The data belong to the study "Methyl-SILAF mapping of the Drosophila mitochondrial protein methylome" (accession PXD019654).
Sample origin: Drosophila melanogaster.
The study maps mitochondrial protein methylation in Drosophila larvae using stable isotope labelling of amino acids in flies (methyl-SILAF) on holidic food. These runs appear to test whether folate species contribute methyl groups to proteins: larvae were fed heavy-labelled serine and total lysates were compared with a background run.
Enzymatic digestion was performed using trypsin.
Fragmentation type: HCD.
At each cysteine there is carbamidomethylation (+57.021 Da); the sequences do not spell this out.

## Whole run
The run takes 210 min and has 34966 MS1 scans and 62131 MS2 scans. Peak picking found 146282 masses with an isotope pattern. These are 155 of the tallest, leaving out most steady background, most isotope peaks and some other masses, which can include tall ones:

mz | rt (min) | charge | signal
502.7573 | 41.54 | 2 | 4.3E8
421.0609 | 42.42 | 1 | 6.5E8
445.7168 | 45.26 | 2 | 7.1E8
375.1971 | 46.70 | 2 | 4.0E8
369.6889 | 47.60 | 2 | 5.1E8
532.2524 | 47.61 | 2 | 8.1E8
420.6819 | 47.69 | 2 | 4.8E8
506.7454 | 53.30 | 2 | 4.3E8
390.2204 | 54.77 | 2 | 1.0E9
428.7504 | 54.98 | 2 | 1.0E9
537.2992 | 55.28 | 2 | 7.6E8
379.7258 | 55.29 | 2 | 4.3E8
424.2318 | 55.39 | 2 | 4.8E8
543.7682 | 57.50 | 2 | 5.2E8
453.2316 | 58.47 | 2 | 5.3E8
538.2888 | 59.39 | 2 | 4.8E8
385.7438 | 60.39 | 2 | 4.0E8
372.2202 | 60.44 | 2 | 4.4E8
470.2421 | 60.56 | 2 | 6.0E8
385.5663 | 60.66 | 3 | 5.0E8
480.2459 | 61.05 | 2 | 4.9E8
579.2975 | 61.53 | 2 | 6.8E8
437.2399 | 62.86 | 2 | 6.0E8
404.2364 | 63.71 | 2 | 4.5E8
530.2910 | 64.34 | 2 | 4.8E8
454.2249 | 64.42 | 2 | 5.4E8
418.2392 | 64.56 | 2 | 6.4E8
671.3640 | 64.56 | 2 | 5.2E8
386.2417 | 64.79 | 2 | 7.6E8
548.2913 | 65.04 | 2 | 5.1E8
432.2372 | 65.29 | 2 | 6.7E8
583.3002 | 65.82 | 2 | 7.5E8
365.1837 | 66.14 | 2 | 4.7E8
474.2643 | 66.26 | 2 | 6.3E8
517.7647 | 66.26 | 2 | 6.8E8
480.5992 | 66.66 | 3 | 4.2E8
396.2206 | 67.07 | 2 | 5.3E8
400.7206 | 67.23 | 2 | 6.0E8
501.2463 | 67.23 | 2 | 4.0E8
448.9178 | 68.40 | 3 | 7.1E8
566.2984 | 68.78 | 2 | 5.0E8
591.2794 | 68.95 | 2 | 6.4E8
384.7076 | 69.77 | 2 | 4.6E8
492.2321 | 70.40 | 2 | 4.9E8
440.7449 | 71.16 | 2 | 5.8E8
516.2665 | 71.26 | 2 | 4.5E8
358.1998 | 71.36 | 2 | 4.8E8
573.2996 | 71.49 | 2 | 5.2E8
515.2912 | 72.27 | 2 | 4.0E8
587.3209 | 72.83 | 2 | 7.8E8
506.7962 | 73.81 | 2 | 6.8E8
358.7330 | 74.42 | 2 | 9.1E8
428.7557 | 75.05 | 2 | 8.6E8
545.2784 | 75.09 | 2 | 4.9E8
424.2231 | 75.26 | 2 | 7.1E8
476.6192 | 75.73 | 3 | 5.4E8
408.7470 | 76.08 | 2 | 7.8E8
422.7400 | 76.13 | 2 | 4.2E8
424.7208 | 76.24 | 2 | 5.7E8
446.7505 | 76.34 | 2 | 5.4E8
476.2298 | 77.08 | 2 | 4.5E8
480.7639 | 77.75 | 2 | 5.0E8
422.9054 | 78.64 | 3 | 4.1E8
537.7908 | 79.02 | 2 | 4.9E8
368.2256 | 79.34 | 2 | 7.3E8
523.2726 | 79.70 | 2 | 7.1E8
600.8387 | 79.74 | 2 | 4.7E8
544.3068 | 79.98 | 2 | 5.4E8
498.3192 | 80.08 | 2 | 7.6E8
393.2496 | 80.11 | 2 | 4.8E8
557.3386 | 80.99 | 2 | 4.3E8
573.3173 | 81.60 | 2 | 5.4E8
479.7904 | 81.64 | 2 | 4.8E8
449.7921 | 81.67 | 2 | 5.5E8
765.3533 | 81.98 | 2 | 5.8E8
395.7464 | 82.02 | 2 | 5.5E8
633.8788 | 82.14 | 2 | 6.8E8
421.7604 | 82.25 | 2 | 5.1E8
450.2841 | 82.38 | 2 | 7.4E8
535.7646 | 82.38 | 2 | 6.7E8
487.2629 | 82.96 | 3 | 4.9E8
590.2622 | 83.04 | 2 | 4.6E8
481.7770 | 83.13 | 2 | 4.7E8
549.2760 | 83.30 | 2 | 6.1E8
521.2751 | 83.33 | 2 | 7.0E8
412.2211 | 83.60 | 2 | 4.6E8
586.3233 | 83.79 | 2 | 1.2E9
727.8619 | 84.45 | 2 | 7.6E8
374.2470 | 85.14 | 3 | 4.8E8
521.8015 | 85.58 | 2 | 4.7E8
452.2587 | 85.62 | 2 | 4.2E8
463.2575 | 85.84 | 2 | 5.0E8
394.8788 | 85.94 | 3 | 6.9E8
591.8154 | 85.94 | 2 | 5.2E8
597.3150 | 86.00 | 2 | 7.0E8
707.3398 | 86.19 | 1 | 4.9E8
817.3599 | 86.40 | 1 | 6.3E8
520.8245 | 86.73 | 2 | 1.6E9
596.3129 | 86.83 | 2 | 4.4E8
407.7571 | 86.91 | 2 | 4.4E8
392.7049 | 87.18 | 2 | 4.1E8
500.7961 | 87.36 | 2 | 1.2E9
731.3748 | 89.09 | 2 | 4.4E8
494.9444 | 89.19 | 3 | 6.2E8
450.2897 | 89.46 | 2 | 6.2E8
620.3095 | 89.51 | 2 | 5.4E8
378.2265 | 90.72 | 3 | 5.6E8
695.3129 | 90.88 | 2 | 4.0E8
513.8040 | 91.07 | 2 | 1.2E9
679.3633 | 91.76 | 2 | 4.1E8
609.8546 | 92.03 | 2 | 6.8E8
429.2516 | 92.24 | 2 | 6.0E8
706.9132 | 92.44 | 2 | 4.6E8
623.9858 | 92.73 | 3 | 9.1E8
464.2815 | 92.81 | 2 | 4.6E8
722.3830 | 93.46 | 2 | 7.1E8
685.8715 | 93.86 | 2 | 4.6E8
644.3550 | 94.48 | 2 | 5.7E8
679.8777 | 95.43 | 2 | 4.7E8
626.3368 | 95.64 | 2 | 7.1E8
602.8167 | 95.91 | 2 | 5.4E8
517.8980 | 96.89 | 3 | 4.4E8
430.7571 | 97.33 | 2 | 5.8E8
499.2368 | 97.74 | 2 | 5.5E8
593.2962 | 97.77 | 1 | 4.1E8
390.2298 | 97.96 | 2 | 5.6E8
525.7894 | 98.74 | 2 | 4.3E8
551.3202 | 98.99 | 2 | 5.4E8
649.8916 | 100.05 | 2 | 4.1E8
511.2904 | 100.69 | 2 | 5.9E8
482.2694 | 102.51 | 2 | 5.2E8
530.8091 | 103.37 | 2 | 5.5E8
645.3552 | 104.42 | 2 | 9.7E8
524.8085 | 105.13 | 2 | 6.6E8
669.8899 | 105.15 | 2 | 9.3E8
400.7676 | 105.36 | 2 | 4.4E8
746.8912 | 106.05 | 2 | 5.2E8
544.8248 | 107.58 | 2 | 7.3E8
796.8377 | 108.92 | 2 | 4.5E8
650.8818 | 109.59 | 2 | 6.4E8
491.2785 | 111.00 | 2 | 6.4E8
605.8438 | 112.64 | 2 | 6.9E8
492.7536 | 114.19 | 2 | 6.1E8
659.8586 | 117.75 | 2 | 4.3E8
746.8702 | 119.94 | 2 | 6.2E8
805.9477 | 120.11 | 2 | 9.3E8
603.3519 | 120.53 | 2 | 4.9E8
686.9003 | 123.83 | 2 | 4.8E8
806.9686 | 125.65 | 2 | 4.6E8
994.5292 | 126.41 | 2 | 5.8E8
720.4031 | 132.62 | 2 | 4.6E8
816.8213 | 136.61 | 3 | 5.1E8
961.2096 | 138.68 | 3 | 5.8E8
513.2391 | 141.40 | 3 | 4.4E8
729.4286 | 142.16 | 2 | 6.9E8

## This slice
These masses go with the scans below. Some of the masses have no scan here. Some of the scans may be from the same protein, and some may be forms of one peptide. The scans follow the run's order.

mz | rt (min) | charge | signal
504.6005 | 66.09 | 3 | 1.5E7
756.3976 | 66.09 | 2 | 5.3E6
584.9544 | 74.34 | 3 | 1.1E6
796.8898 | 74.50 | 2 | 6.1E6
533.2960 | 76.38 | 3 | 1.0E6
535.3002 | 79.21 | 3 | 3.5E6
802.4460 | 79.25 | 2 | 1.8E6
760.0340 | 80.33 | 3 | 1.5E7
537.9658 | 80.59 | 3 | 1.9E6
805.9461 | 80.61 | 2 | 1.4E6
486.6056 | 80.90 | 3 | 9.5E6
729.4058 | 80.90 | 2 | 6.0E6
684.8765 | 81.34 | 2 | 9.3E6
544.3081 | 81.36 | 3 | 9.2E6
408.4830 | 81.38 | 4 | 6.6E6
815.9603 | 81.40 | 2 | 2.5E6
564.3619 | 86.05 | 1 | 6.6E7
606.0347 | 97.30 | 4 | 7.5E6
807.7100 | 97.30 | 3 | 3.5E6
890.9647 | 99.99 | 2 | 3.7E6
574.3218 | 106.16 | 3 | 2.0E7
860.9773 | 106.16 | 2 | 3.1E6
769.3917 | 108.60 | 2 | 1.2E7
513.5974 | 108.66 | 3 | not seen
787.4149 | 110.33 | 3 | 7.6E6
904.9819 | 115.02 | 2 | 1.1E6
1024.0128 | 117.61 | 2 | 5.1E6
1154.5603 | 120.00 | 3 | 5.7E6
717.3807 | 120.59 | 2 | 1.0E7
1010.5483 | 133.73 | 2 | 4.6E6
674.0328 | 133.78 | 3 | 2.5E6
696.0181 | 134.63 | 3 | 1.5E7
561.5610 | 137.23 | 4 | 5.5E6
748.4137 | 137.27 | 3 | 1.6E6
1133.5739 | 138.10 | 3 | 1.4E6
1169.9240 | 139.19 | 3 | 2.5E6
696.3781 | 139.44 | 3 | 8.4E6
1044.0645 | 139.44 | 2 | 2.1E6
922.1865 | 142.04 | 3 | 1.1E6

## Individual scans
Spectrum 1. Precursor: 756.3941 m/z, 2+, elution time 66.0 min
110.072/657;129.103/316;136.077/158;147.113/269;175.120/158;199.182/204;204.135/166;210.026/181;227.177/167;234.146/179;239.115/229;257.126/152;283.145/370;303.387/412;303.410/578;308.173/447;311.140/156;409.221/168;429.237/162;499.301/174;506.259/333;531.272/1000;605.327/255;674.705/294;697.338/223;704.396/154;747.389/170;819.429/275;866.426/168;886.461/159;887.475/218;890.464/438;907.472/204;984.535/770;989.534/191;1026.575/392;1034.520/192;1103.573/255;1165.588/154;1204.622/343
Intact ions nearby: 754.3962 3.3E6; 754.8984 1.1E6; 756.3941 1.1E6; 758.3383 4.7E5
Putative IDs:
#1 LGHTNVADVVGTNSK | 90%
Protein: Dihydroorotate dehydrogenase (quinone), mitochondrial (Dhod, P32748)
Peaks accounted for: imm(H) (110.072), y1-18 (129.103), y1 (147.113), y2 (234.146), b3 (308.173), b4 (409.221), y5 (506.259), y6 (605.327), y7 (704.396), prec-18(2+) (747.389), y8 (819.429), y9 (890.464), b9 (907.472), y10 (989.534), y11 (1103.573), y12 (1204.622)

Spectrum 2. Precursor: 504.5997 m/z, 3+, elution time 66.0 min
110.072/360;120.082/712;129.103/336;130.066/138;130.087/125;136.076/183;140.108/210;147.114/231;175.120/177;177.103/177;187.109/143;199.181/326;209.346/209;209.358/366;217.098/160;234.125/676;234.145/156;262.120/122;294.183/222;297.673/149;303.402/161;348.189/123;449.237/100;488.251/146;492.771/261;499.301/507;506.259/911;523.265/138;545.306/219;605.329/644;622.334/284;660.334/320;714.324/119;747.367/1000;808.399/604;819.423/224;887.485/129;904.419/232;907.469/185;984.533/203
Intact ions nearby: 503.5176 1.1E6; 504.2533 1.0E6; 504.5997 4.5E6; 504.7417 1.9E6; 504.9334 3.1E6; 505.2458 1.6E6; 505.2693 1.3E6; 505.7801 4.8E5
Same neutral mass as scan 1, in a different charge state and at about the same time. Shared peaks include scan 1's b9, y1, y2, y5, y6 and y8.
Putative IDs:
#1 LGHTNVADVVGTNSK | 99%
Protein: Dihydroorotate dehydrogenase (quinone), mitochondrial (Dhod, P32748)
Peaks accounted for: imm(H) (110.072), y1-18 (129.103), y1-17 (130.087), y1 (147.114), y2 (234.145), y3 (348.189), y4 (449.237), y5-18 (488.251), y5 (506.259), b5 (523.265), y6 (605.329), b6 (622.334), b8 (808.399), y8 (819.423), b9 (907.469)

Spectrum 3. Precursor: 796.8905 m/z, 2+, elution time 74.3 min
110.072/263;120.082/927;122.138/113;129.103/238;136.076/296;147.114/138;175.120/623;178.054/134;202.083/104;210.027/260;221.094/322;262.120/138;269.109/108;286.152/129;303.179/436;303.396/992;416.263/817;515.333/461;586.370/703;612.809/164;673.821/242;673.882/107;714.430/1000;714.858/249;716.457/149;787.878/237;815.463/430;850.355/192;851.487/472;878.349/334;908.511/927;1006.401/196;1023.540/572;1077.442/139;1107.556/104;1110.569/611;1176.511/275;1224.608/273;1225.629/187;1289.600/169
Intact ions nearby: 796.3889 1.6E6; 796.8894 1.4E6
Putative IDs:
#1 YGFNSDGHQAVLQR with an M+1 precursor | 99%
Protein: Dihydroorotate dehydrogenase (quinone), mitochondrial (Dhod, P32748)
Peaks accounted for: imm(H) (110.072), imm(F) (120.082), imm(Y) (136.076), y1 (175.120), int. NS (202.083), b2 (221.094), int. FN (262.120), y2-17 (286.152), y2 (303.179), y3 (416.263), y4 (515.333), y5 (586.370), y11(2+) (612.809), y6 (714.430), y13(2+) (714.858), prec-17(2+) (787.878), a8 (850.355), y7 (851.487), b8 (878.349), y8 (908.511), b9 (1006.401), y9 (1023.540), b10 (1077.442), y10 (1110.569), b11 (1176.511), y11 (1224.608), b12 (1289.600)

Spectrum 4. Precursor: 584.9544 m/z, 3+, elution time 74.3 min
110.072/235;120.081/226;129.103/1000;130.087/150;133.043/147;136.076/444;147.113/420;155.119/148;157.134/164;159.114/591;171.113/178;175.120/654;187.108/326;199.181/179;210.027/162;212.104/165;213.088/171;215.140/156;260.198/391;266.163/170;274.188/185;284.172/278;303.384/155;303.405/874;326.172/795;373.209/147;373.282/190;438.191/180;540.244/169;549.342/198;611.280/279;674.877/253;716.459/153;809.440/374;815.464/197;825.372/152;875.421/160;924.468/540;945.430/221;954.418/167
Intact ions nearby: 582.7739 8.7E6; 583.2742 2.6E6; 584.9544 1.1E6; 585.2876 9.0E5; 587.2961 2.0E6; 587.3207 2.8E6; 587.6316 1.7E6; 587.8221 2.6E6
Putative IDs:
#1 SVLANADKEDVASYDR | 90%
Protein: Lamin-C (LamC, Q03427)
Peaks accounted for: imm(Y) (136.076), a2 (159.114), y1 (175.120), b2 (187.108), y4 (540.244), y5 (611.280), y7 (825.372), y8 (954.418)

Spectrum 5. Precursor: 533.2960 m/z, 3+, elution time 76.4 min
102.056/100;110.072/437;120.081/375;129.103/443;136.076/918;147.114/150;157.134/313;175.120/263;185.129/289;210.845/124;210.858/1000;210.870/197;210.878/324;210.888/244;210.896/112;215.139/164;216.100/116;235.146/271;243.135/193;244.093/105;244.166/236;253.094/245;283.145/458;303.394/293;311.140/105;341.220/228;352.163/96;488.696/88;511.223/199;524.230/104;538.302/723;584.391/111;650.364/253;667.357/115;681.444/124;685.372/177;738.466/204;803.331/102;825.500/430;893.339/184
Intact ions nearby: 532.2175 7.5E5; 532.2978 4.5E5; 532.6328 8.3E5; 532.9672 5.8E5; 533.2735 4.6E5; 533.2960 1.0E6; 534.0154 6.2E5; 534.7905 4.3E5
Putative IDs:
#1 LAEETGGLSGPPLKAR with an M+2 precursor | 90%
Protein: Dihydroorotate dehydrogenase (quinone), mitochondrial (Dhod, P32748)
Peaks accounted for: imm(E) (102.056), a2 (157.134), y1 (175.120), b2 (185.129), int. TGG (216.100), y5 (584.391), b14-17(2+) (667.357), y6 (681.444), y7 (738.466), y8 (825.500)

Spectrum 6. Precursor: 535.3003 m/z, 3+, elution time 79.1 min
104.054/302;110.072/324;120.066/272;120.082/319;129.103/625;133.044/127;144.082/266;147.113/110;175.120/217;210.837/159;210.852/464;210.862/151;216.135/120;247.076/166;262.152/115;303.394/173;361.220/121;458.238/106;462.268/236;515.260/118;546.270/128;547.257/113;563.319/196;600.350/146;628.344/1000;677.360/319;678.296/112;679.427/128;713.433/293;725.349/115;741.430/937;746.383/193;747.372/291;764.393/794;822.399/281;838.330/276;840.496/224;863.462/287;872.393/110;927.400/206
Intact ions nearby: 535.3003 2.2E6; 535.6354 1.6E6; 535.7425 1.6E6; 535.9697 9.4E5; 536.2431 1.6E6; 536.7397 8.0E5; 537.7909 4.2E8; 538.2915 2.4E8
Putative IDs:
#1 SRVDGLIVSNTTVSR | 99%
Protein: Dihydroorotate dehydrogenase (quinone), mitochondrial (Dhod, P32748)
Peaks accounted for: y1 (175.120), y2 (262.152), y3 (361.220), b4 (458.238), y4 (462.268), b5 (515.260), y5 (563.319), a6 (600.350), b6 (628.344), y6 (677.360), a7 (713.433), b7 (741.430), y7-18 (746.383), y7-17 (747.372), y7 (764.393), b8 (840.496), y8 (863.462)

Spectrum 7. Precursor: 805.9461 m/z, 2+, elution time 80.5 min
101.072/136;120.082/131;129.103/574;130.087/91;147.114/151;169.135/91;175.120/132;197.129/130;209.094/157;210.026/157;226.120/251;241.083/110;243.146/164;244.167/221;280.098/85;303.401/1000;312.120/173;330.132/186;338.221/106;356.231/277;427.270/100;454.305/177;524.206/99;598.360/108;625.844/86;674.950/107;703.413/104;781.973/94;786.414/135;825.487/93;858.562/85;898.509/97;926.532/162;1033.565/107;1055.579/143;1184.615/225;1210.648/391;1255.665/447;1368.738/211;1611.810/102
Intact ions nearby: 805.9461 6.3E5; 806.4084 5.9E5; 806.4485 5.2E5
Putative IDs:
#1 NKLAEETGGLSGPPLK | 99%
Protein: Dihydroorotate dehydrogenase (quinone), mitochondrial (Dhod, P32748)
Peaks accounted for: y1-18 (129.103), y1-17 (130.087), y1 (147.114), b2-17 (226.120), b2 (243.146), int. AEE-18 (312.120), int. AEE (330.132), b3-18 (338.221), b3 (356.231), b4 (427.270), y4 (454.305), y6 (598.360), b7 (786.414), y9 (825.487), y10 (926.532), y11 (1055.579), y12 (1184.615), y13 (1255.665), y14 (1368.738)

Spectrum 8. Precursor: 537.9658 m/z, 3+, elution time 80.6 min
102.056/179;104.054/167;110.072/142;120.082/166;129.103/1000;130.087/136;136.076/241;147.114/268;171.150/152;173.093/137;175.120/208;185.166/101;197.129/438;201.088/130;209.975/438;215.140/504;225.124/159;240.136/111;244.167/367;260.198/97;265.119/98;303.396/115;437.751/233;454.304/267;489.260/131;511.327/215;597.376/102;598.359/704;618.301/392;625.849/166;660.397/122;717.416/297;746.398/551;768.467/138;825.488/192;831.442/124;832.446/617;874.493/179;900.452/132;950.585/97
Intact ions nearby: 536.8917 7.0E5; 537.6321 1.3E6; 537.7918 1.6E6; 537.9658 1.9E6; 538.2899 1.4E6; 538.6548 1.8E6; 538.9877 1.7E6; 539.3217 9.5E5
Putative IDs:
#1 NKLAEETGGLSGPPLK with an M+1 precursor | 99%
Protein: Dihydroorotate dehydrogenase (quinone), mitochondrial (Dhod, P32748)
Peaks accounted for: imm(E) (102.056), y1-18 (129.103), y1-17 (130.087), y1 (147.114), y2 (260.198), y4 (454.304), y5 (511.327), y6 (598.359), y8 (768.467), y9 (825.488), b9 (900.452)

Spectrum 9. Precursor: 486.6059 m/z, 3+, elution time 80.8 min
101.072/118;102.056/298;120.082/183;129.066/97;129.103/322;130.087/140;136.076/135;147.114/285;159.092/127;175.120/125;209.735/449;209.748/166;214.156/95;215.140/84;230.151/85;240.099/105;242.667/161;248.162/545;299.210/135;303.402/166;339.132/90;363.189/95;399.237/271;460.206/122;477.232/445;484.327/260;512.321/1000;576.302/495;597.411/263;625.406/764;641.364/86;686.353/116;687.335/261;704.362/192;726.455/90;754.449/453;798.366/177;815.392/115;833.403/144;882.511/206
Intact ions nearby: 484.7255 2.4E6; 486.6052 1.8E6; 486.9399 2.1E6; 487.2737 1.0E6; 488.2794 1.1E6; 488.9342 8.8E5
Putative IDs:
#1 LRELLEQVNDTK | 99%
Protein: Dihydroorotate dehydrogenase (quinone), mitochondrial (Dhod, P32748)
Peaks accounted for: imm(Q) (101.072), imm(E) (102.056), y1-18 (129.103), y1-17 (130.087), y1 (147.114), y2-18 (230.151), y2 (248.162), y3 (363.189), b3 (399.237), y4-17 (460.206), y4 (477.232), a4 (484.327), b4 (512.321), y5 (576.302), a5 (597.411), b5 (625.406), y6-18 (686.353), y6-17 (687.335), y6 (704.362), a6 (726.455), b6 (754.449), y7-18 (815.392), y7 (833.403), b7 (882.511)

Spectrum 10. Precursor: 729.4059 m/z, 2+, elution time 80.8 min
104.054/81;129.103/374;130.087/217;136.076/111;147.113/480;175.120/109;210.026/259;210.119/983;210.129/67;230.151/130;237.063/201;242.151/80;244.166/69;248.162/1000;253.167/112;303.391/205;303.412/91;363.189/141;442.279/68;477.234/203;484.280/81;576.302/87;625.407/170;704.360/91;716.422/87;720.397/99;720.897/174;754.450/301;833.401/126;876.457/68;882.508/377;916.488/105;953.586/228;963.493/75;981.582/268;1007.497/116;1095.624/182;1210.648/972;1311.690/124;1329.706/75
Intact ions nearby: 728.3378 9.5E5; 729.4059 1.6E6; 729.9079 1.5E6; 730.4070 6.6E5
The same neutral mass as scan 9, in a different charge state and at about the same time. Recurring here: that scan's b7, y1, y2, y3, y4, y5, y6 and y7.
Putative IDs:
#1 LRELLEQVNDTK | 99%
Protein: Dihydroorotate dehydrogenase (quinone), mitochondrial (Dhod, P32748)
Peaks accounted for: y1-18 (129.103), y1-17 (130.087), y1 (147.113), y2-18 (230.151), y2 (248.162), b2-17 (253.167), y3 (363.189), y4 (477.234), int. LLEQ (484.280), y5 (576.302), b5 (625.407), y6 (704.360), prec-18(2+) (720.397), prec-17(2+) (720.897), b6 (754.450), y7 (833.401), b7 (882.508), a8 (953.586), b8 (981.582), b9 (1095.624), b10 (1210.648), b11 (1311.690)

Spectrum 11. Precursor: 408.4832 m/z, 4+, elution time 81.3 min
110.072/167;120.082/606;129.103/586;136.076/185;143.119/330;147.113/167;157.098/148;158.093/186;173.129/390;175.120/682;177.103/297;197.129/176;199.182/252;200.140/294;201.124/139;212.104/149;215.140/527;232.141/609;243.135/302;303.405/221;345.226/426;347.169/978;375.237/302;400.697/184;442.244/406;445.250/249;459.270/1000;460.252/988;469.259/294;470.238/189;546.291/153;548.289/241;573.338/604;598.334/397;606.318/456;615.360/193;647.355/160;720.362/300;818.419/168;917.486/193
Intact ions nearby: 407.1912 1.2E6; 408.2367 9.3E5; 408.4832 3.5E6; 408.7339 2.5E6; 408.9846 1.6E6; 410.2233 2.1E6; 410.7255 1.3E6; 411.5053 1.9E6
Putative IDs:
#1 KKENFNGVVGVNLGR | 99%
Protein: Dihydroorotate dehydrogenase (quinone), mitochondrial (Dhod, P32748)
Peaks accounted for: imm(F) (120.082), b2(2+) (129.103), y1-17 (158.093), y1 (175.120), y2 (232.141), y3 (345.226), y4-17 (442.244), y4 (459.270), y6-17 (598.334), y6 (615.360), b5 (647.355), b7 (818.419), b8 (917.486)

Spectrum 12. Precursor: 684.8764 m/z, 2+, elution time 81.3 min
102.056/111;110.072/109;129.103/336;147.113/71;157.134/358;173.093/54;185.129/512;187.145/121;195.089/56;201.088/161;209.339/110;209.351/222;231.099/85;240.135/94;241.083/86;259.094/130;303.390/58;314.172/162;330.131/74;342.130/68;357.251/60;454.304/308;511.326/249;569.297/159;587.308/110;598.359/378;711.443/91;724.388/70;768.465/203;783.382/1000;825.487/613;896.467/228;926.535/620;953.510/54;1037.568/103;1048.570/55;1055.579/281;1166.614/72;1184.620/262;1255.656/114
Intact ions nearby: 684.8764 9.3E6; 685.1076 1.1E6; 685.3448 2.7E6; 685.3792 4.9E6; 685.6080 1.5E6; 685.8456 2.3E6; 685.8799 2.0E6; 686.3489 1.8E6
Relative to scan 7, the neutral mass is about 242.14 Da lighter. Recurring here: that scan's y1, y4, y6, y9, y10, y11, y12 and y13. Moved by the same mass: that scan's b4 to 185.129 (b2 here).
Putative IDs:
#1 LAEETGGLSGPPLK | 99%
Protein: Dihydroorotate dehydrogenase (quinone), mitochondrial (Dhod, P32748)
Peaks accounted for: imm(E) (102.056), y1-18 (129.103), y1 (147.113), a2 (157.134), int. AE-28 (173.093), b2 (185.129), int. AE (201.088), int. ET (231.099), int. EE-18 (241.083), int. EE (259.094), b3 (314.172), int. AEE (330.131), y3 (357.251), y4 (454.304), y5 (511.326), y6 (598.359), y7 (711.443), y8 (768.465), y9 (825.487), y10 (926.535), y11-18 (1037.568), y11 (1055.579), y12-18 (1166.614), y12 (1184.620), y13 (1255.656)

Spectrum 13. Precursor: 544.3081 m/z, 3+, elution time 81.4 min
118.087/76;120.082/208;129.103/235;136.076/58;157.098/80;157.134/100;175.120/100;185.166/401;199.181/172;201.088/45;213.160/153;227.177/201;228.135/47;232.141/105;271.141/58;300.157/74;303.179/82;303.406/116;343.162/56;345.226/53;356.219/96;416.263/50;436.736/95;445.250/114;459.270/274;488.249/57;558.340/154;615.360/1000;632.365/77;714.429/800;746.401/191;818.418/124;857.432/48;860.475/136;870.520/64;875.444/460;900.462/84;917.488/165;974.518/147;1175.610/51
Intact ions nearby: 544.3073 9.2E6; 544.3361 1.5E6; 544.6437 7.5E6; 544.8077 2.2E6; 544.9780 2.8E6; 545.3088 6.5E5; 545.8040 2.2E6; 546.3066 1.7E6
The same neutral mass as scan 11, at another charge and at about the same time. The peaks in common include that scan's b2(2+), b7, b8, y1, y2, y3, y4 and y6.
Putative IDs:
#1 KKENFNGVVGVNLGR | 99%
Protein: Dihydroorotate dehydrogenase (quinone), mitochondrial (Dhod, P32748)
Peaks accounted for: imm(F) (120.082), b2(2+) (129.103), int. GV (157.098), y1 (175.120), int. NL (228.135), y2 (232.141), int. NGV (271.141), y3 (345.226), y4 (459.270), y5 (558.340), y6 (615.360), y7 (714.429), b7 (818.418), y9 (870.520), b8-17 (900.462), b8 (917.488)

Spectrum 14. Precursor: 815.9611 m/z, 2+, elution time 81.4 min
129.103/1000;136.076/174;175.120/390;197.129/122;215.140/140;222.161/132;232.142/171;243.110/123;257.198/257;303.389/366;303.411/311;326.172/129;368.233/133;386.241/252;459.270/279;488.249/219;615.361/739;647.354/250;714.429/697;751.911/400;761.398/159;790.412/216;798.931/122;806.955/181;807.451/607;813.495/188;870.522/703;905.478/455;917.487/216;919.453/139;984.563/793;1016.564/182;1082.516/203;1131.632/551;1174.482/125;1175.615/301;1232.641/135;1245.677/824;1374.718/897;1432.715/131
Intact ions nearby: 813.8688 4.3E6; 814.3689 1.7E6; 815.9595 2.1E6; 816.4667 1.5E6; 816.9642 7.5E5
Same neutral mass as scan 11, at another charge and at about the same time. The peaks in common include scan 11's b5, b8, y1, y2, y4 and y6.
Putative IDs:
#1 KKENFNGVVGVNLGR | 99%
Protein: Dihydroorotate dehydrogenase (quinone), mitochondrial (Dhod, P32748)
Peaks accounted for: y1 (175.120), y2 (232.142), b2 (257.198), b3-18 (368.233), b3 (386.241), y4 (459.270), y6 (615.361), b5 (647.354), y7 (714.429), y14(2+) (751.911), b6 (761.398), prec-18(2+) (806.955), prec-17(2+) (807.451), y8 (813.495), y9 (870.522), b8 (917.487), y10 (984.563), b9 (1016.564), y11 (1131.632), y12 (1245.677), y13 (1374.718)

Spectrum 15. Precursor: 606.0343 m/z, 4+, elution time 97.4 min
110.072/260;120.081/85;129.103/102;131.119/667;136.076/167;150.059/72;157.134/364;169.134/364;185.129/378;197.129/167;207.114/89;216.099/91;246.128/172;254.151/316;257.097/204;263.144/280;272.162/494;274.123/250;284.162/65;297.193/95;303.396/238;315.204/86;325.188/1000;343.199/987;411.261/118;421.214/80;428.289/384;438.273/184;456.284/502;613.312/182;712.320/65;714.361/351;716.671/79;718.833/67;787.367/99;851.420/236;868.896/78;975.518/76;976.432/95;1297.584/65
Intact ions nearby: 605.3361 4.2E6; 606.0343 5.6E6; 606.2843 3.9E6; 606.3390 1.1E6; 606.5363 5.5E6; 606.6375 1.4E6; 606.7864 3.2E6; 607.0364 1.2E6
Putative IDs:
#1 LCPVSQYHDDQNLHTSFFGR | 90%
Protein: Dihydroorotate dehydrogenase (quinone), mitochondrial (Dhod, P32748)
Peaks accounted for: imm(H) (110.072), imm(F) (120.081), imm(Y) (136.076), a2 (246.128), b2 (274.123), int. PVS (284.162), y5 (613.312), y6 (714.361), y18(3+) (716.671), y12(2+) (718.833), y13(2+) (787.367), y7 (851.420), y14(2+) (868.896)

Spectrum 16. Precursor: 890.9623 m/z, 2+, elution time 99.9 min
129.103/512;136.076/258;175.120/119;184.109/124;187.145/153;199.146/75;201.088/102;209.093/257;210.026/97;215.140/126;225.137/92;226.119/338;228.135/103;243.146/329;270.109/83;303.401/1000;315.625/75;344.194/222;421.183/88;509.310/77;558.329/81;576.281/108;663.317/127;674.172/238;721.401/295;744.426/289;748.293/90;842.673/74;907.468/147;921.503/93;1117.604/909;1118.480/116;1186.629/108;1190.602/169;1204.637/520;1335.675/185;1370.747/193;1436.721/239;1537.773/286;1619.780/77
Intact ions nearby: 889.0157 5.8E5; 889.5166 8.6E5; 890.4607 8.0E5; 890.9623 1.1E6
Putative IDs:
#1 NKTTMSPIADYVQGVR with an M+1 precursor | 99%
Protein: Dihydroorotate dehydrogenase (quinone), mitochondrial (Dhod, P32748)
Peaks accounted for: imm(Y) (136.076), y1 (175.120), b2-18 (225.137), b2-17 (226.119), int. VQ (228.135), b2 (243.146), b3 (344.194), b5 (576.281), b6 (663.317), y6 (721.401), y8 (907.468), y10 (1117.604), y11-18 (1186.629), y11 (1204.637), y12 (1335.675), y13 (1436.721), y14 (1537.773)

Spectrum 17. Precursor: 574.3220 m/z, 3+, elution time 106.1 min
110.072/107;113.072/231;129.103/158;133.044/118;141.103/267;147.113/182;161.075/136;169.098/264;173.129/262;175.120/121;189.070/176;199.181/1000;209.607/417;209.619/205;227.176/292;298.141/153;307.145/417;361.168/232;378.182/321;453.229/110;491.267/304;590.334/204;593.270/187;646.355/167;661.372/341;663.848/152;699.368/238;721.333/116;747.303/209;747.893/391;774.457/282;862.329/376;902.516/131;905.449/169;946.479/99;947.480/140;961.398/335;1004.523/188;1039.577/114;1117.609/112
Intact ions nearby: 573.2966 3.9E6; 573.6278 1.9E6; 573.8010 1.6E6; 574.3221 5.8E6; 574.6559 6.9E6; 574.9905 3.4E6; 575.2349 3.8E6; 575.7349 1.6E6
Putative IDs:
#1 LLPAEASHQLAVLACK | 99%
Protein: Dihydroorotate dehydrogenase (quinone), mitochondrial (Dhod, P32748)
Peaks accounted for: imm(H) (110.072), y1-18 (129.103), imm(C(cam)) (133.044), int. PA-28 (141.103), y1 (147.113), int. PA (169.098), a2 (199.181), b2 (227.176), int. PAE (298.141), y2 (307.145), y3 (378.182), y4 (491.267), y5 (590.334), int. PAEASH (593.270), y6 (661.372), y12(2+) (663.848), y13(2+) (699.368), y14(2+) (747.893), y7 (774.457), y8 (902.516), y9 (1039.577)

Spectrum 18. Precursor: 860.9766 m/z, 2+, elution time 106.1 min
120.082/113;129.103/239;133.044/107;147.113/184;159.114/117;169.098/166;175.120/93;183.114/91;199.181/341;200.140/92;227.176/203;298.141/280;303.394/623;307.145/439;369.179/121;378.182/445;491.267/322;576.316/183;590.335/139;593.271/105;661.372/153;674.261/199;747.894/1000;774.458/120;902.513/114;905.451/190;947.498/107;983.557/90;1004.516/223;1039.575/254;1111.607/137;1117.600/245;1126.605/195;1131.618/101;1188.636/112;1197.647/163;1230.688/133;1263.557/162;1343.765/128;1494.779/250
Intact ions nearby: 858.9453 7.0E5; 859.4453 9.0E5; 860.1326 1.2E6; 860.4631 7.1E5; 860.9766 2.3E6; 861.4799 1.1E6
Same neutral mass as scan 17, at another charge and at about the same time. Shared peaks include scan 17's y3, y4, y5, y6, y7, y8, y9 and y14(2+).
Putative IDs:
#1 LLPAEASHQLAVLACK | 99%
Protein: Dihydroorotate dehydrogenase (quinone), mitochondrial (Dhod, P32748)
Peaks accounted for: y1-18 (129.103), imm(C(cam)) (133.044), y1 (147.113), int. PA (169.098), a2 (199.181), b2 (227.176), int. PAE (298.141), y2 (307.145), int. PAEA (369.179), y3 (378.182), y4 (491.267), y5 (590.335), int. PAEASH (593.271), y6 (661.372), y14(2+) (747.894), y7 (774.458), y8 (902.513), b9 (947.498), y9 (1039.575), y10 (1126.605), b11 (1131.618), y11 (1197.647), b12 (1230.688), b13 (1343.765), y14 (1494.779)

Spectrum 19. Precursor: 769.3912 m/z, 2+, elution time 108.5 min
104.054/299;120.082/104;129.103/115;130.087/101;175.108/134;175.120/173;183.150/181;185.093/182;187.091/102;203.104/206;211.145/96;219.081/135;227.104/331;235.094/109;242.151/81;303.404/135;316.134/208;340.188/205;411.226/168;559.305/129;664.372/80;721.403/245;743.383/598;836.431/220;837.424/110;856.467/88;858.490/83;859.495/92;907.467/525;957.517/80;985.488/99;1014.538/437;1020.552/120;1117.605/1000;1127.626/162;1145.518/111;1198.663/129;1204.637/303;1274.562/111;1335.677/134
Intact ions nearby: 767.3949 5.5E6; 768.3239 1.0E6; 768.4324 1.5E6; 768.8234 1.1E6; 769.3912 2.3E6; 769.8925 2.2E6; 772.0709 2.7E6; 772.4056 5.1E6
Putative IDs:
#1 TTMSPIADYVQGVR | 99%
Protein: Dihydroorotate dehydrogenase (quinone), mitochondrial (Dhod, P32748)
Peaks accounted for: imm(M) (104.054), a2 (175.108), y1 (175.120), int. PI-28 (183.150), b2-18 (185.093), b2 (203.104), int. PI (211.145), int. MS (219.081), b3-18 (316.134), y10(2+) (559.305), y6 (721.403), y7 (836.431), y8 (907.467), y9 (1020.552), y10 (1117.605), y11 (1204.637), y12 (1335.677)

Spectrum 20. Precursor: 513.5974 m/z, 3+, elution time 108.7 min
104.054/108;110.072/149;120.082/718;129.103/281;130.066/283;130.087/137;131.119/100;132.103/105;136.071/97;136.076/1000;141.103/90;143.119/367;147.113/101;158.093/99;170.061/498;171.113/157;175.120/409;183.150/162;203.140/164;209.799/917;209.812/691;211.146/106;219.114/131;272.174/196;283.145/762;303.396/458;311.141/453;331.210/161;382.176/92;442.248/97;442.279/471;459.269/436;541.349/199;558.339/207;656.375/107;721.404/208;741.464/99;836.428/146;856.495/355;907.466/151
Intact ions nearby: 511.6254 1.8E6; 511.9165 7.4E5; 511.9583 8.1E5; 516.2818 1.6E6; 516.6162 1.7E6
Putative IDs:
#1 TTMSPIADYVQGVR with an M+1 precursor | 99%
Protein: Dihydroorotate dehydrogenase (quinone), mitochondrial (Dhod, P32748)
Peaks accounted for: imm(M) (104.054), imm(Y) (136.076), y1-17 (158.093), y1 (175.120), y3 (331.210), y4-17 (442.248), y4 (459.269), y5 (558.339), y6 (721.404), y7 (836.428), y8 (907.466)

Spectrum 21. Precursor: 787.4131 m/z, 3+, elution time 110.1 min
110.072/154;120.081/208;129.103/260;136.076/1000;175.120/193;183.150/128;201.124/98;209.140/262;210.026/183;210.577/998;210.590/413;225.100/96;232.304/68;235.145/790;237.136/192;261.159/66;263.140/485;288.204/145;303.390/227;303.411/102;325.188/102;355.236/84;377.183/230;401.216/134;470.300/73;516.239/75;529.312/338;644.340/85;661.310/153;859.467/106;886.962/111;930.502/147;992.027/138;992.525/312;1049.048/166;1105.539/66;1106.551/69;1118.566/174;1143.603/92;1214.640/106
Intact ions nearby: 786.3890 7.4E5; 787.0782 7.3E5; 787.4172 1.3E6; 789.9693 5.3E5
Putative IDs: no reliable match
Several fragments fit a peptide of similar m/z: YVNPLTENTLAEIEKDKPER, 3+, precursor 787.08. Ions: y1 (175.120), b2 (263.140), b3 (377.183), y3 (401.216), y4 (529.312), y5 (644.340), y9 (1143.603), y10 (1214.640)

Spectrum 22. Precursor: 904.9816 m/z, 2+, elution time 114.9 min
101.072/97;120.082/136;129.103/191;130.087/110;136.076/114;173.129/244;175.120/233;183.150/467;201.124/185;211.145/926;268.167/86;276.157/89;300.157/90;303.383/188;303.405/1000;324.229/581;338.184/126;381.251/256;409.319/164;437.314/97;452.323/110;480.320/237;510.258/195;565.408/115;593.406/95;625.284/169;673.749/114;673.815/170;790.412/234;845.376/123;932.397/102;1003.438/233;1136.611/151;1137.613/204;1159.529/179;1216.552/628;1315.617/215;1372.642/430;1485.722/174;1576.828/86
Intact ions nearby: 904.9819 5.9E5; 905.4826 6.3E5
Putative IDs:
#1 IPIIGVGGVASGYDAYEK | 99%
Protein: Dihydroorotate dehydrogenase (quinone), mitochondrial (Dhod, P32748)
Peaks accounted for: y1-18 (129.103), y1-17 (130.087), imm(Y) (136.076), a2 (183.150), b2 (211.145), y2 (276.157), b3 (324.229), int. PIIG (381.251), a4 (409.319), b4 (437.314), int. PIIGV (480.320), y4 (510.258), a6 (565.408), b6 (593.406), y5 (625.284), y7 (845.376), y8 (932.397), y9 (1003.438), y11 (1159.529), y12 (1216.552), y13 (1315.617), y14 (1372.642), y15 (1485.722)

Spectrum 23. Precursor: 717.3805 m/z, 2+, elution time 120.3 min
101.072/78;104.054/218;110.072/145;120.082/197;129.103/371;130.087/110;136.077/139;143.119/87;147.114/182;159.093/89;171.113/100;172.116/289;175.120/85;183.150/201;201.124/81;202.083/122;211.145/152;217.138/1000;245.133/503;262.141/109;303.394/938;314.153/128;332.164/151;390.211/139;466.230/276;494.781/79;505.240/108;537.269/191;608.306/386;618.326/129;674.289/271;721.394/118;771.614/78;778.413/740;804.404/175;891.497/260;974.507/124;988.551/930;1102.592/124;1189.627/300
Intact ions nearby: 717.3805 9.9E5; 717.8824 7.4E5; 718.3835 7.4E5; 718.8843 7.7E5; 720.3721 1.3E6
Putative IDs:
#1 MLSNPIGIAAGFDK | 99%
Protein: Dihydroorotate dehydrogenase (quinone), mitochondrial (Dhod, P32748)
Peaks accounted for: imm(M) (104.054), imm(F) (120.082), y1-18 (129.103), y1-17 (130.087), int. IG-28 (143.119), y1 (147.114), int. IG (171.113), int. PI-28 (183.150), int. LS (201.124), int. SN (202.083), int. PI (211.145), a2 (217.138), b2 (245.133), y2 (262.141), b3-18 (314.153), b3 (332.164), y4 (466.230), y10(2+) (494.781), y5 (537.269), y6 (608.306), y7 (721.394), y8 (778.413), y9 (891.497), y10 (988.551), y11 (1102.592), y12 (1189.627)

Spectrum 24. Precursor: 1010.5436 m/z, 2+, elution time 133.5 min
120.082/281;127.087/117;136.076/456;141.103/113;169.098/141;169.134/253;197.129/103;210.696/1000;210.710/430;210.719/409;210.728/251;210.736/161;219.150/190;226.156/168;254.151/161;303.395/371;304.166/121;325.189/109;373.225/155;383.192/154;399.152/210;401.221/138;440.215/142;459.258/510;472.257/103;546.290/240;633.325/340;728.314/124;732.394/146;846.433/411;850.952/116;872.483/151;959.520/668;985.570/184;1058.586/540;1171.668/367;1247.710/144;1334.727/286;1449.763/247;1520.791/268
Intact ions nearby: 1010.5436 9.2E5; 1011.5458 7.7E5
Putative IDs:
#1 VFGPVADYLVINVSSPNTK | 99%
Protein: Dihydroorotate dehydrogenase (quinone), mitochondrial (Dhod, P32748)
Peaks accounted for: imm(F) (120.082), imm(Y) (136.076), int. PV-28 (169.134), int. PV (197.129), a2 (219.150), int. GPV (254.151), b3 (304.166), int. GPVA (325.189), a4 (373.225), int. PVAD (383.192), b4 (401.221), y4 (459.258), y5 (546.290), y6 (633.325), y7 (732.394), y8 (846.433), y9 (959.520), y10 (1058.586), y11 (1171.668), y12 (1334.727), y13 (1449.763), y14 (1520.791)

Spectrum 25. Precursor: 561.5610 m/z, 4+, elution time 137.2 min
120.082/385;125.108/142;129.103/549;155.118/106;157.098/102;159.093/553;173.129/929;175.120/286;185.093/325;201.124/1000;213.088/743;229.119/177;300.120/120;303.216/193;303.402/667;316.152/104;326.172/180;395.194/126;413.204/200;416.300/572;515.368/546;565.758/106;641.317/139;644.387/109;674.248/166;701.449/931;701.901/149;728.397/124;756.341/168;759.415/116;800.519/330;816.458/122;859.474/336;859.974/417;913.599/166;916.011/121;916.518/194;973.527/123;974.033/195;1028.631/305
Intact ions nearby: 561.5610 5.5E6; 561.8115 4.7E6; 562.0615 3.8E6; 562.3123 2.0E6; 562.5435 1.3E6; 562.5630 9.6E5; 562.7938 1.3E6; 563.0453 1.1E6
Putative IDs:
#1 LSPDLSLDDMKDIVWVIKR | 99%
Protein: Dihydroorotate dehydrogenase (quinone), mitochondrial (Dhod, P32748)
Peaks accounted for: int. SP-28 (157.098), imm(W) (159.093), a2 (173.129), y1 (175.120), int. SP (185.093), b2 (201.124), int. PD (213.088), int. DL (229.119), int. SPD (300.120), y2 (303.216), int. DLS (316.152), int. PDL (326.172), b4-18 (395.194), b4 (413.204), y3 (416.300), y4 (515.368), int. PDLSLD (641.317), y10(2+) (644.387), y5 (701.449), y11(2+) (701.901), y12(2+) (759.415), y6 (800.519), y14(2+) (859.474), y14(2+) isotope (859.974), y7 (913.599), y15(2+) (916.011), y15(2+) isotope (916.518), y16(2+) (973.527), y16(2+) isotope (974.033), y8 (1028.631)

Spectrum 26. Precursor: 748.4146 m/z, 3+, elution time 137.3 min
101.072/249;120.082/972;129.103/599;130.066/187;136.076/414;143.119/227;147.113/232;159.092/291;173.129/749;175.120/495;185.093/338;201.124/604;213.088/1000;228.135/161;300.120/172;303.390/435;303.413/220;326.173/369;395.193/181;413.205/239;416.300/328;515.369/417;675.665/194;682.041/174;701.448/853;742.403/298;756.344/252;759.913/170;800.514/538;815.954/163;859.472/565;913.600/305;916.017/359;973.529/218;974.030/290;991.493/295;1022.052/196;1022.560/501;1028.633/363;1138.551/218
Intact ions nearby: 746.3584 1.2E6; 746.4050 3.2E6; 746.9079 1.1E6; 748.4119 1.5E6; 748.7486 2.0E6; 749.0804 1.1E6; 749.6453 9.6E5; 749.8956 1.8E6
The same neutral mass as scan 25, in a different charge state and at about the same time. The peaks in common include that scan's y4, y5, y6, y7, y8, y14(2+), y15(2+) and y16(2+).
Putative IDs:
#1 LSPDLSLDDMKDIVWVIKR | 99%
Protein: Dihydroorotate dehydrogenase (quinone), mitochondrial (Dhod, P32748)
Peaks accounted for: imm(W) (159.092), a2 (173.129), y1 (175.120), int. SP (185.093), b2 (201.124), int. PD (213.088), int. SPD (300.120), int. PDL (326.173), b4-18 (395.193), b4 (413.205), y3 (416.300), y4 (515.369), y5 (701.448), prec-18(3+) (742.403), y6 (800.514), y13(2+) (815.954), y14(2+) (859.472), y7 (913.600), y15(2+) (916.017), y16(2+) (973.529), y16(2+) isotope (974.030), y17(2+) (1022.052), y8 (1028.633)

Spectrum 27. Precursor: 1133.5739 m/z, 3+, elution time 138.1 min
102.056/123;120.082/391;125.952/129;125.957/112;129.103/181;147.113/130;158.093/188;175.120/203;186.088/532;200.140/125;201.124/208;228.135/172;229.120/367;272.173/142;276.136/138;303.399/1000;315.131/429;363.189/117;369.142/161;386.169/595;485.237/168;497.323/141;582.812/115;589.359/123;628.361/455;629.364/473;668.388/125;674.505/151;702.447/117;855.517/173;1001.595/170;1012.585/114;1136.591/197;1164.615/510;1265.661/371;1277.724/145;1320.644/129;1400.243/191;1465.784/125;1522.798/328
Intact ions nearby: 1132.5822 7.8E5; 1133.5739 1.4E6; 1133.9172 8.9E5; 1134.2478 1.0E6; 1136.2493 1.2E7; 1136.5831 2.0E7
Putative IDs:
#1 NAEAVDGLQ(+0.98)DLGFGFIEVGTVTPAAQEGNPKPR | 60%
#2 NAEAVDGLQDLGFGFIEVGTVTPAAQEGNPKPR with an M+1 precursor | 30%
Protein: Dihydroorotate dehydrogenase (quinone), mitochondrial (Dhod, P32748)
Fragments explained for the first candidate: imm(E) (102.056), imm(F) (120.082), a2 (158.093), y1 (175.120), b2 (186.088), int. TV (201.124), int. DL (229.120), y2 (272.173), b3 (315.131), b4-17 (369.142), b4 (386.169), b5 (485.237), y4 (497.323), y11(2+) (582.812), y6 (668.388), y22(2+) (1136.591), y11 (1164.615), y12 (1265.661), y14 (1465.784), y15 (1522.798)

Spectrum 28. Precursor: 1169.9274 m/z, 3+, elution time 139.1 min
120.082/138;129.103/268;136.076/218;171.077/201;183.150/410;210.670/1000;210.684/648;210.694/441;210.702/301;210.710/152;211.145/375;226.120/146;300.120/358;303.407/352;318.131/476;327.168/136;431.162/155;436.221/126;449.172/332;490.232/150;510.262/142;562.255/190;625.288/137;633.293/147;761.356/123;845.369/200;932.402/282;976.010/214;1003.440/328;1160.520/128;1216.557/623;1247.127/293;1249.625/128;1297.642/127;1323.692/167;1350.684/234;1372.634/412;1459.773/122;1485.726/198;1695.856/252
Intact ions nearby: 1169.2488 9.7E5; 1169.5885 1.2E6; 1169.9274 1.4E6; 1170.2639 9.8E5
Putative IDs:
#1 STEMIAQMYQLTDGKIPIIGVGGVASGYDAYEK with an M+2 precursor | 90%
Protein: Dihydroorotate dehydrogenase (quinone), mitochondrial (Dhod, P32748)
Peaks accounted for: y1-18 (129.103), imm(Y) (136.076), b2-18 (171.077), int. IP-28 (183.150), int. IP (211.145), b3-18 (300.120), b3 (318.131), b4-18 (431.162), b4 (449.172), y4 (510.262), b5 (562.255), y5 (625.288), b6 (633.293), b7 (761.356), y7 (845.369), y8 (932.402), y9 (1003.440), y12 (1216.557), b27-18(2+) (1350.684), y14 (1372.634), y15 (1485.726), y17 (1695.856)

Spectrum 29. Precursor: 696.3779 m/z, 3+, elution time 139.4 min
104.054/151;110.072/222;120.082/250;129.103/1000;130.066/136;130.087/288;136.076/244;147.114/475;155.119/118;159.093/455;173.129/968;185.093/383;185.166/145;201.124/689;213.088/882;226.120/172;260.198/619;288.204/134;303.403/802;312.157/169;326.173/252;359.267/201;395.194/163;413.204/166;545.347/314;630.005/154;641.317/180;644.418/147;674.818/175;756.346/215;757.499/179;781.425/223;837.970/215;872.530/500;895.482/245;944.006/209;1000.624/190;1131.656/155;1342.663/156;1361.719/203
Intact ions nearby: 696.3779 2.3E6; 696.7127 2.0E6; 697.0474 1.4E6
Relative to scan 25, the neutral mass is about 156.10 Da lighter. The peaks in common include that scan's b2 and b4. Shifted by that mass: that scan's y2 to 147.114 (y1 here), y3 to 260.198 (y2 here), y4 to 359.267 (y3 here), y5 to 545.347 (y4 here), y6 to 644.418 (y5 here).
Putative IDs:
#1 LSPDLSLDDMKDIVWVIK | 99%
Protein: Dihydroorotate dehydrogenase (quinone), mitochondrial (Dhod, P32748)
Peaks accounted for: imm(M) (104.054), y1-18 (129.103), y1-17 (130.087), y1 (147.114), imm(W) (159.093), a2 (173.129), int. SP (185.093), b2 (201.124), int. PD (213.088), y2 (260.198), int. PDL (326.173), y3 (359.267), b4-18 (395.194), b4 (413.204), y4 (545.347), int. PDLSLD (641.317), y5 (644.418), y6 (757.499), y13(2+) (781.425), y14(2+) (837.970), y7 (872.530), y15(2+) (895.482), y16(2+) (944.006), y8 (1000.624), y9 (1131.656), y11 (1361.719)

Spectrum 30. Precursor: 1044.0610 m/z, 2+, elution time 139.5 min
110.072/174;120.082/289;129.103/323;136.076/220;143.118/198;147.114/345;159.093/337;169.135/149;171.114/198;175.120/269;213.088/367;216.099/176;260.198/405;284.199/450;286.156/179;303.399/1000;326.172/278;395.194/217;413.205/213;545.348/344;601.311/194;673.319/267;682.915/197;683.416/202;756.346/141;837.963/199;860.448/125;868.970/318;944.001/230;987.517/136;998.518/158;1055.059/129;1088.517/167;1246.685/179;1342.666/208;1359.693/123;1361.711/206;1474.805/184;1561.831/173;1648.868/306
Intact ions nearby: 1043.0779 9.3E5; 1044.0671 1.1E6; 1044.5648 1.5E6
Same neutral mass as scan 29, in a different charge state and at about the same time. The peaks in common include scan 29's b4, y1, y2, y4, y11, y14(2+) and y16(2+).
Putative IDs:
#1 LSPDLSLDDMKDIVWVIK | 99%
Protein: Dihydroorotate dehydrogenase (quinone), mitochondrial (Dhod, P32748)
Peaks accounted for: y1-18 (129.103), y1 (147.114), imm(W) (159.093), y2 (260.198), int. PDL (326.172), b4-18 (395.194), b4 (413.205), y4 (545.348), y14(2+) (837.963), y16(2+) (944.001), y17(2+) (987.517), y10 (1246.685), y11 (1361.711), y12 (1474.805), y13 (1561.831)

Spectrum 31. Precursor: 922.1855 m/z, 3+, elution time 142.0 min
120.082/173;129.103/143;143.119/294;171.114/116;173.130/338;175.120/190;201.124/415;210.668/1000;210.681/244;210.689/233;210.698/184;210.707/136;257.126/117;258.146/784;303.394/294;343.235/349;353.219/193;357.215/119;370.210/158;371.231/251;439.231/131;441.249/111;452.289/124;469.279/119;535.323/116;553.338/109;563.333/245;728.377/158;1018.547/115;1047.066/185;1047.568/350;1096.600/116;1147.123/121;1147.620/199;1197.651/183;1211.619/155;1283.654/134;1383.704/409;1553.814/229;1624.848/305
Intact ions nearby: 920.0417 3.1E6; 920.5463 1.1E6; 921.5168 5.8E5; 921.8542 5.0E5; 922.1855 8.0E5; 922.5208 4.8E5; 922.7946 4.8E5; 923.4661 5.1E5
Putative IDs:
#1 SLGIVTVGGAALVAGITAYKNQDQLFR with an M+2 precursor | 99%
Protein: Dihydroorotate dehydrogenase (quinone), mitochondrial (Dhod, P32748)
Peaks accounted for: imm(F) (120.082), int. LG-28 (143.119), int. LG (171.114), a2 (173.130), y1 (175.120), b2 (201.124), int. GGAA (257.126), b3 (258.146), a4 (343.235), b4-18 (353.219), int. VTVG (357.215), b4 (371.231), b5-18 (452.289), b6-18 (553.338), y4 (563.333), y19(2+) (1018.547), y20(2+) (1047.066), y20(2+) isotope (1047.568), y21(2+) (1096.600), y22(2+) (1147.123), y22(2+) isotope (1147.620), y9 (1211.619), y11 (1383.704), y13 (1553.814), y14 (1624.848)

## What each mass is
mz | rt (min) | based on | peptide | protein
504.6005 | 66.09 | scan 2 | LGHTNVADVVGTNSK | Dhod
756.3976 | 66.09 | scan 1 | LGHTNVADVVGTNSK | Dhod
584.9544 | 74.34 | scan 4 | SVLANADKEDVASYDR | LamC
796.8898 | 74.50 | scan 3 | YGFNSDGHQAVLQR with an M+1 precursor | Dhod
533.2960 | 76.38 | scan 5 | LAEETGGLSGPPLKAR with an M+2 precursor | Dhod
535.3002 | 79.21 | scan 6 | SRVDGLIVSNTTVSR | Dhod
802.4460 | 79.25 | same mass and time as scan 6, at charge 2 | SRVDGLIVSNTTVSR | Dhod
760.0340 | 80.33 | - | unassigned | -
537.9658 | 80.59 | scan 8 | NKLAEETGGLSGPPLK with an M+1 precursor | Dhod
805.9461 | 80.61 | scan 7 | NKLAEETGGLSGPPLK | Dhod
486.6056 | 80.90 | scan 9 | LRELLEQVNDTK | Dhod
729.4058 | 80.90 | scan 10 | LRELLEQVNDTK | Dhod
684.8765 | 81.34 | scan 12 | LAEETGGLSGPPLK | Dhod
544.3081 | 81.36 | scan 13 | KKENFNGVVGVNLGR | Dhod
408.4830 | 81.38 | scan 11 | KKENFNGVVGVNLGR | Dhod
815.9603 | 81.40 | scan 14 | KKENFNGVVGVNLGR | Dhod
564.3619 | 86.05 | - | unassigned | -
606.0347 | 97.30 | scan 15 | LCPVSQYHDDQNLHTSFFGR | Dhod
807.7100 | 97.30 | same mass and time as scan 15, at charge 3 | LCPVSQYHDDQNLHTSFFGR | Dhod
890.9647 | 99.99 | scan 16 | NKTTMSPIADYVQGVR with an M+1 precursor | Dhod
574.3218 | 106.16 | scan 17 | LLPAEASHQLAVLACK | Dhod
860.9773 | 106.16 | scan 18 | LLPAEASHQLAVLACK | Dhod
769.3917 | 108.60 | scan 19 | TTMSPIADYVQGVR | Dhod
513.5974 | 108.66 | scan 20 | TTMSPIADYVQGVR with an M+1 precursor | Dhod
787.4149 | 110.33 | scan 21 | unassigned | -
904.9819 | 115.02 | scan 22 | IPIIGVGGVASGYDAYEK | Dhod
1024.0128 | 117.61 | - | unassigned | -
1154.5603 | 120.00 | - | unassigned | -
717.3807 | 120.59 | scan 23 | MLSNPIGIAAGFDK | Dhod
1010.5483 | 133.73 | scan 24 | VFGPVADYLVINVSSPNTK | Dhod
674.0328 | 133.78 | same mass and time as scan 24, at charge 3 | VFGPVADYLVINVSSPNTK | Dhod
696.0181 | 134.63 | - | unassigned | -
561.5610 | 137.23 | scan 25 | LSPDLSLDDMKDIVWVIKR | Dhod
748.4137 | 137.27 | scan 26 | LSPDLSLDDMKDIVWVIKR | Dhod
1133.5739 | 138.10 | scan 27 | NAEAVDGLQ(+0.98)DLGFGFIEVGTVTPAAQEGNPKPR (uncertain) | Dhod
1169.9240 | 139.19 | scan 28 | STEMIAQMYQLTDGKIPIIGVGGVASGYDAYEK with an M+2 precursor | Dhod
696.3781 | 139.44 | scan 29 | LSPDLSLDDMKDIVWVIK | Dhod
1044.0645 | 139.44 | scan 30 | LSPDLSLDDMKDIVWVIK | Dhod
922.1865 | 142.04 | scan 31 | SLGIVTVGGAALVAGITAYKNQDQLFR with an M+2 precursor | Dhod

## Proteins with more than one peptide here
- Scans 1, 2, 3, 5, 6, 7, 8, 9, 10, 11, 12, 13, 14, 15, 16, 17, 18, 19, 20, 22, 23, 24, 25, 26, 27, 28, 29, 30 and 31: 20 peptides of Dihydroorotate dehydrogenase (quinone), mitochondrial (Dhod, P32748). These scans cover residues 21-47, 56-71, 74-140, 154-167, 173-222, 233-244, 259-277, 280-294, 300-350 and 386-400 of its 405 residues.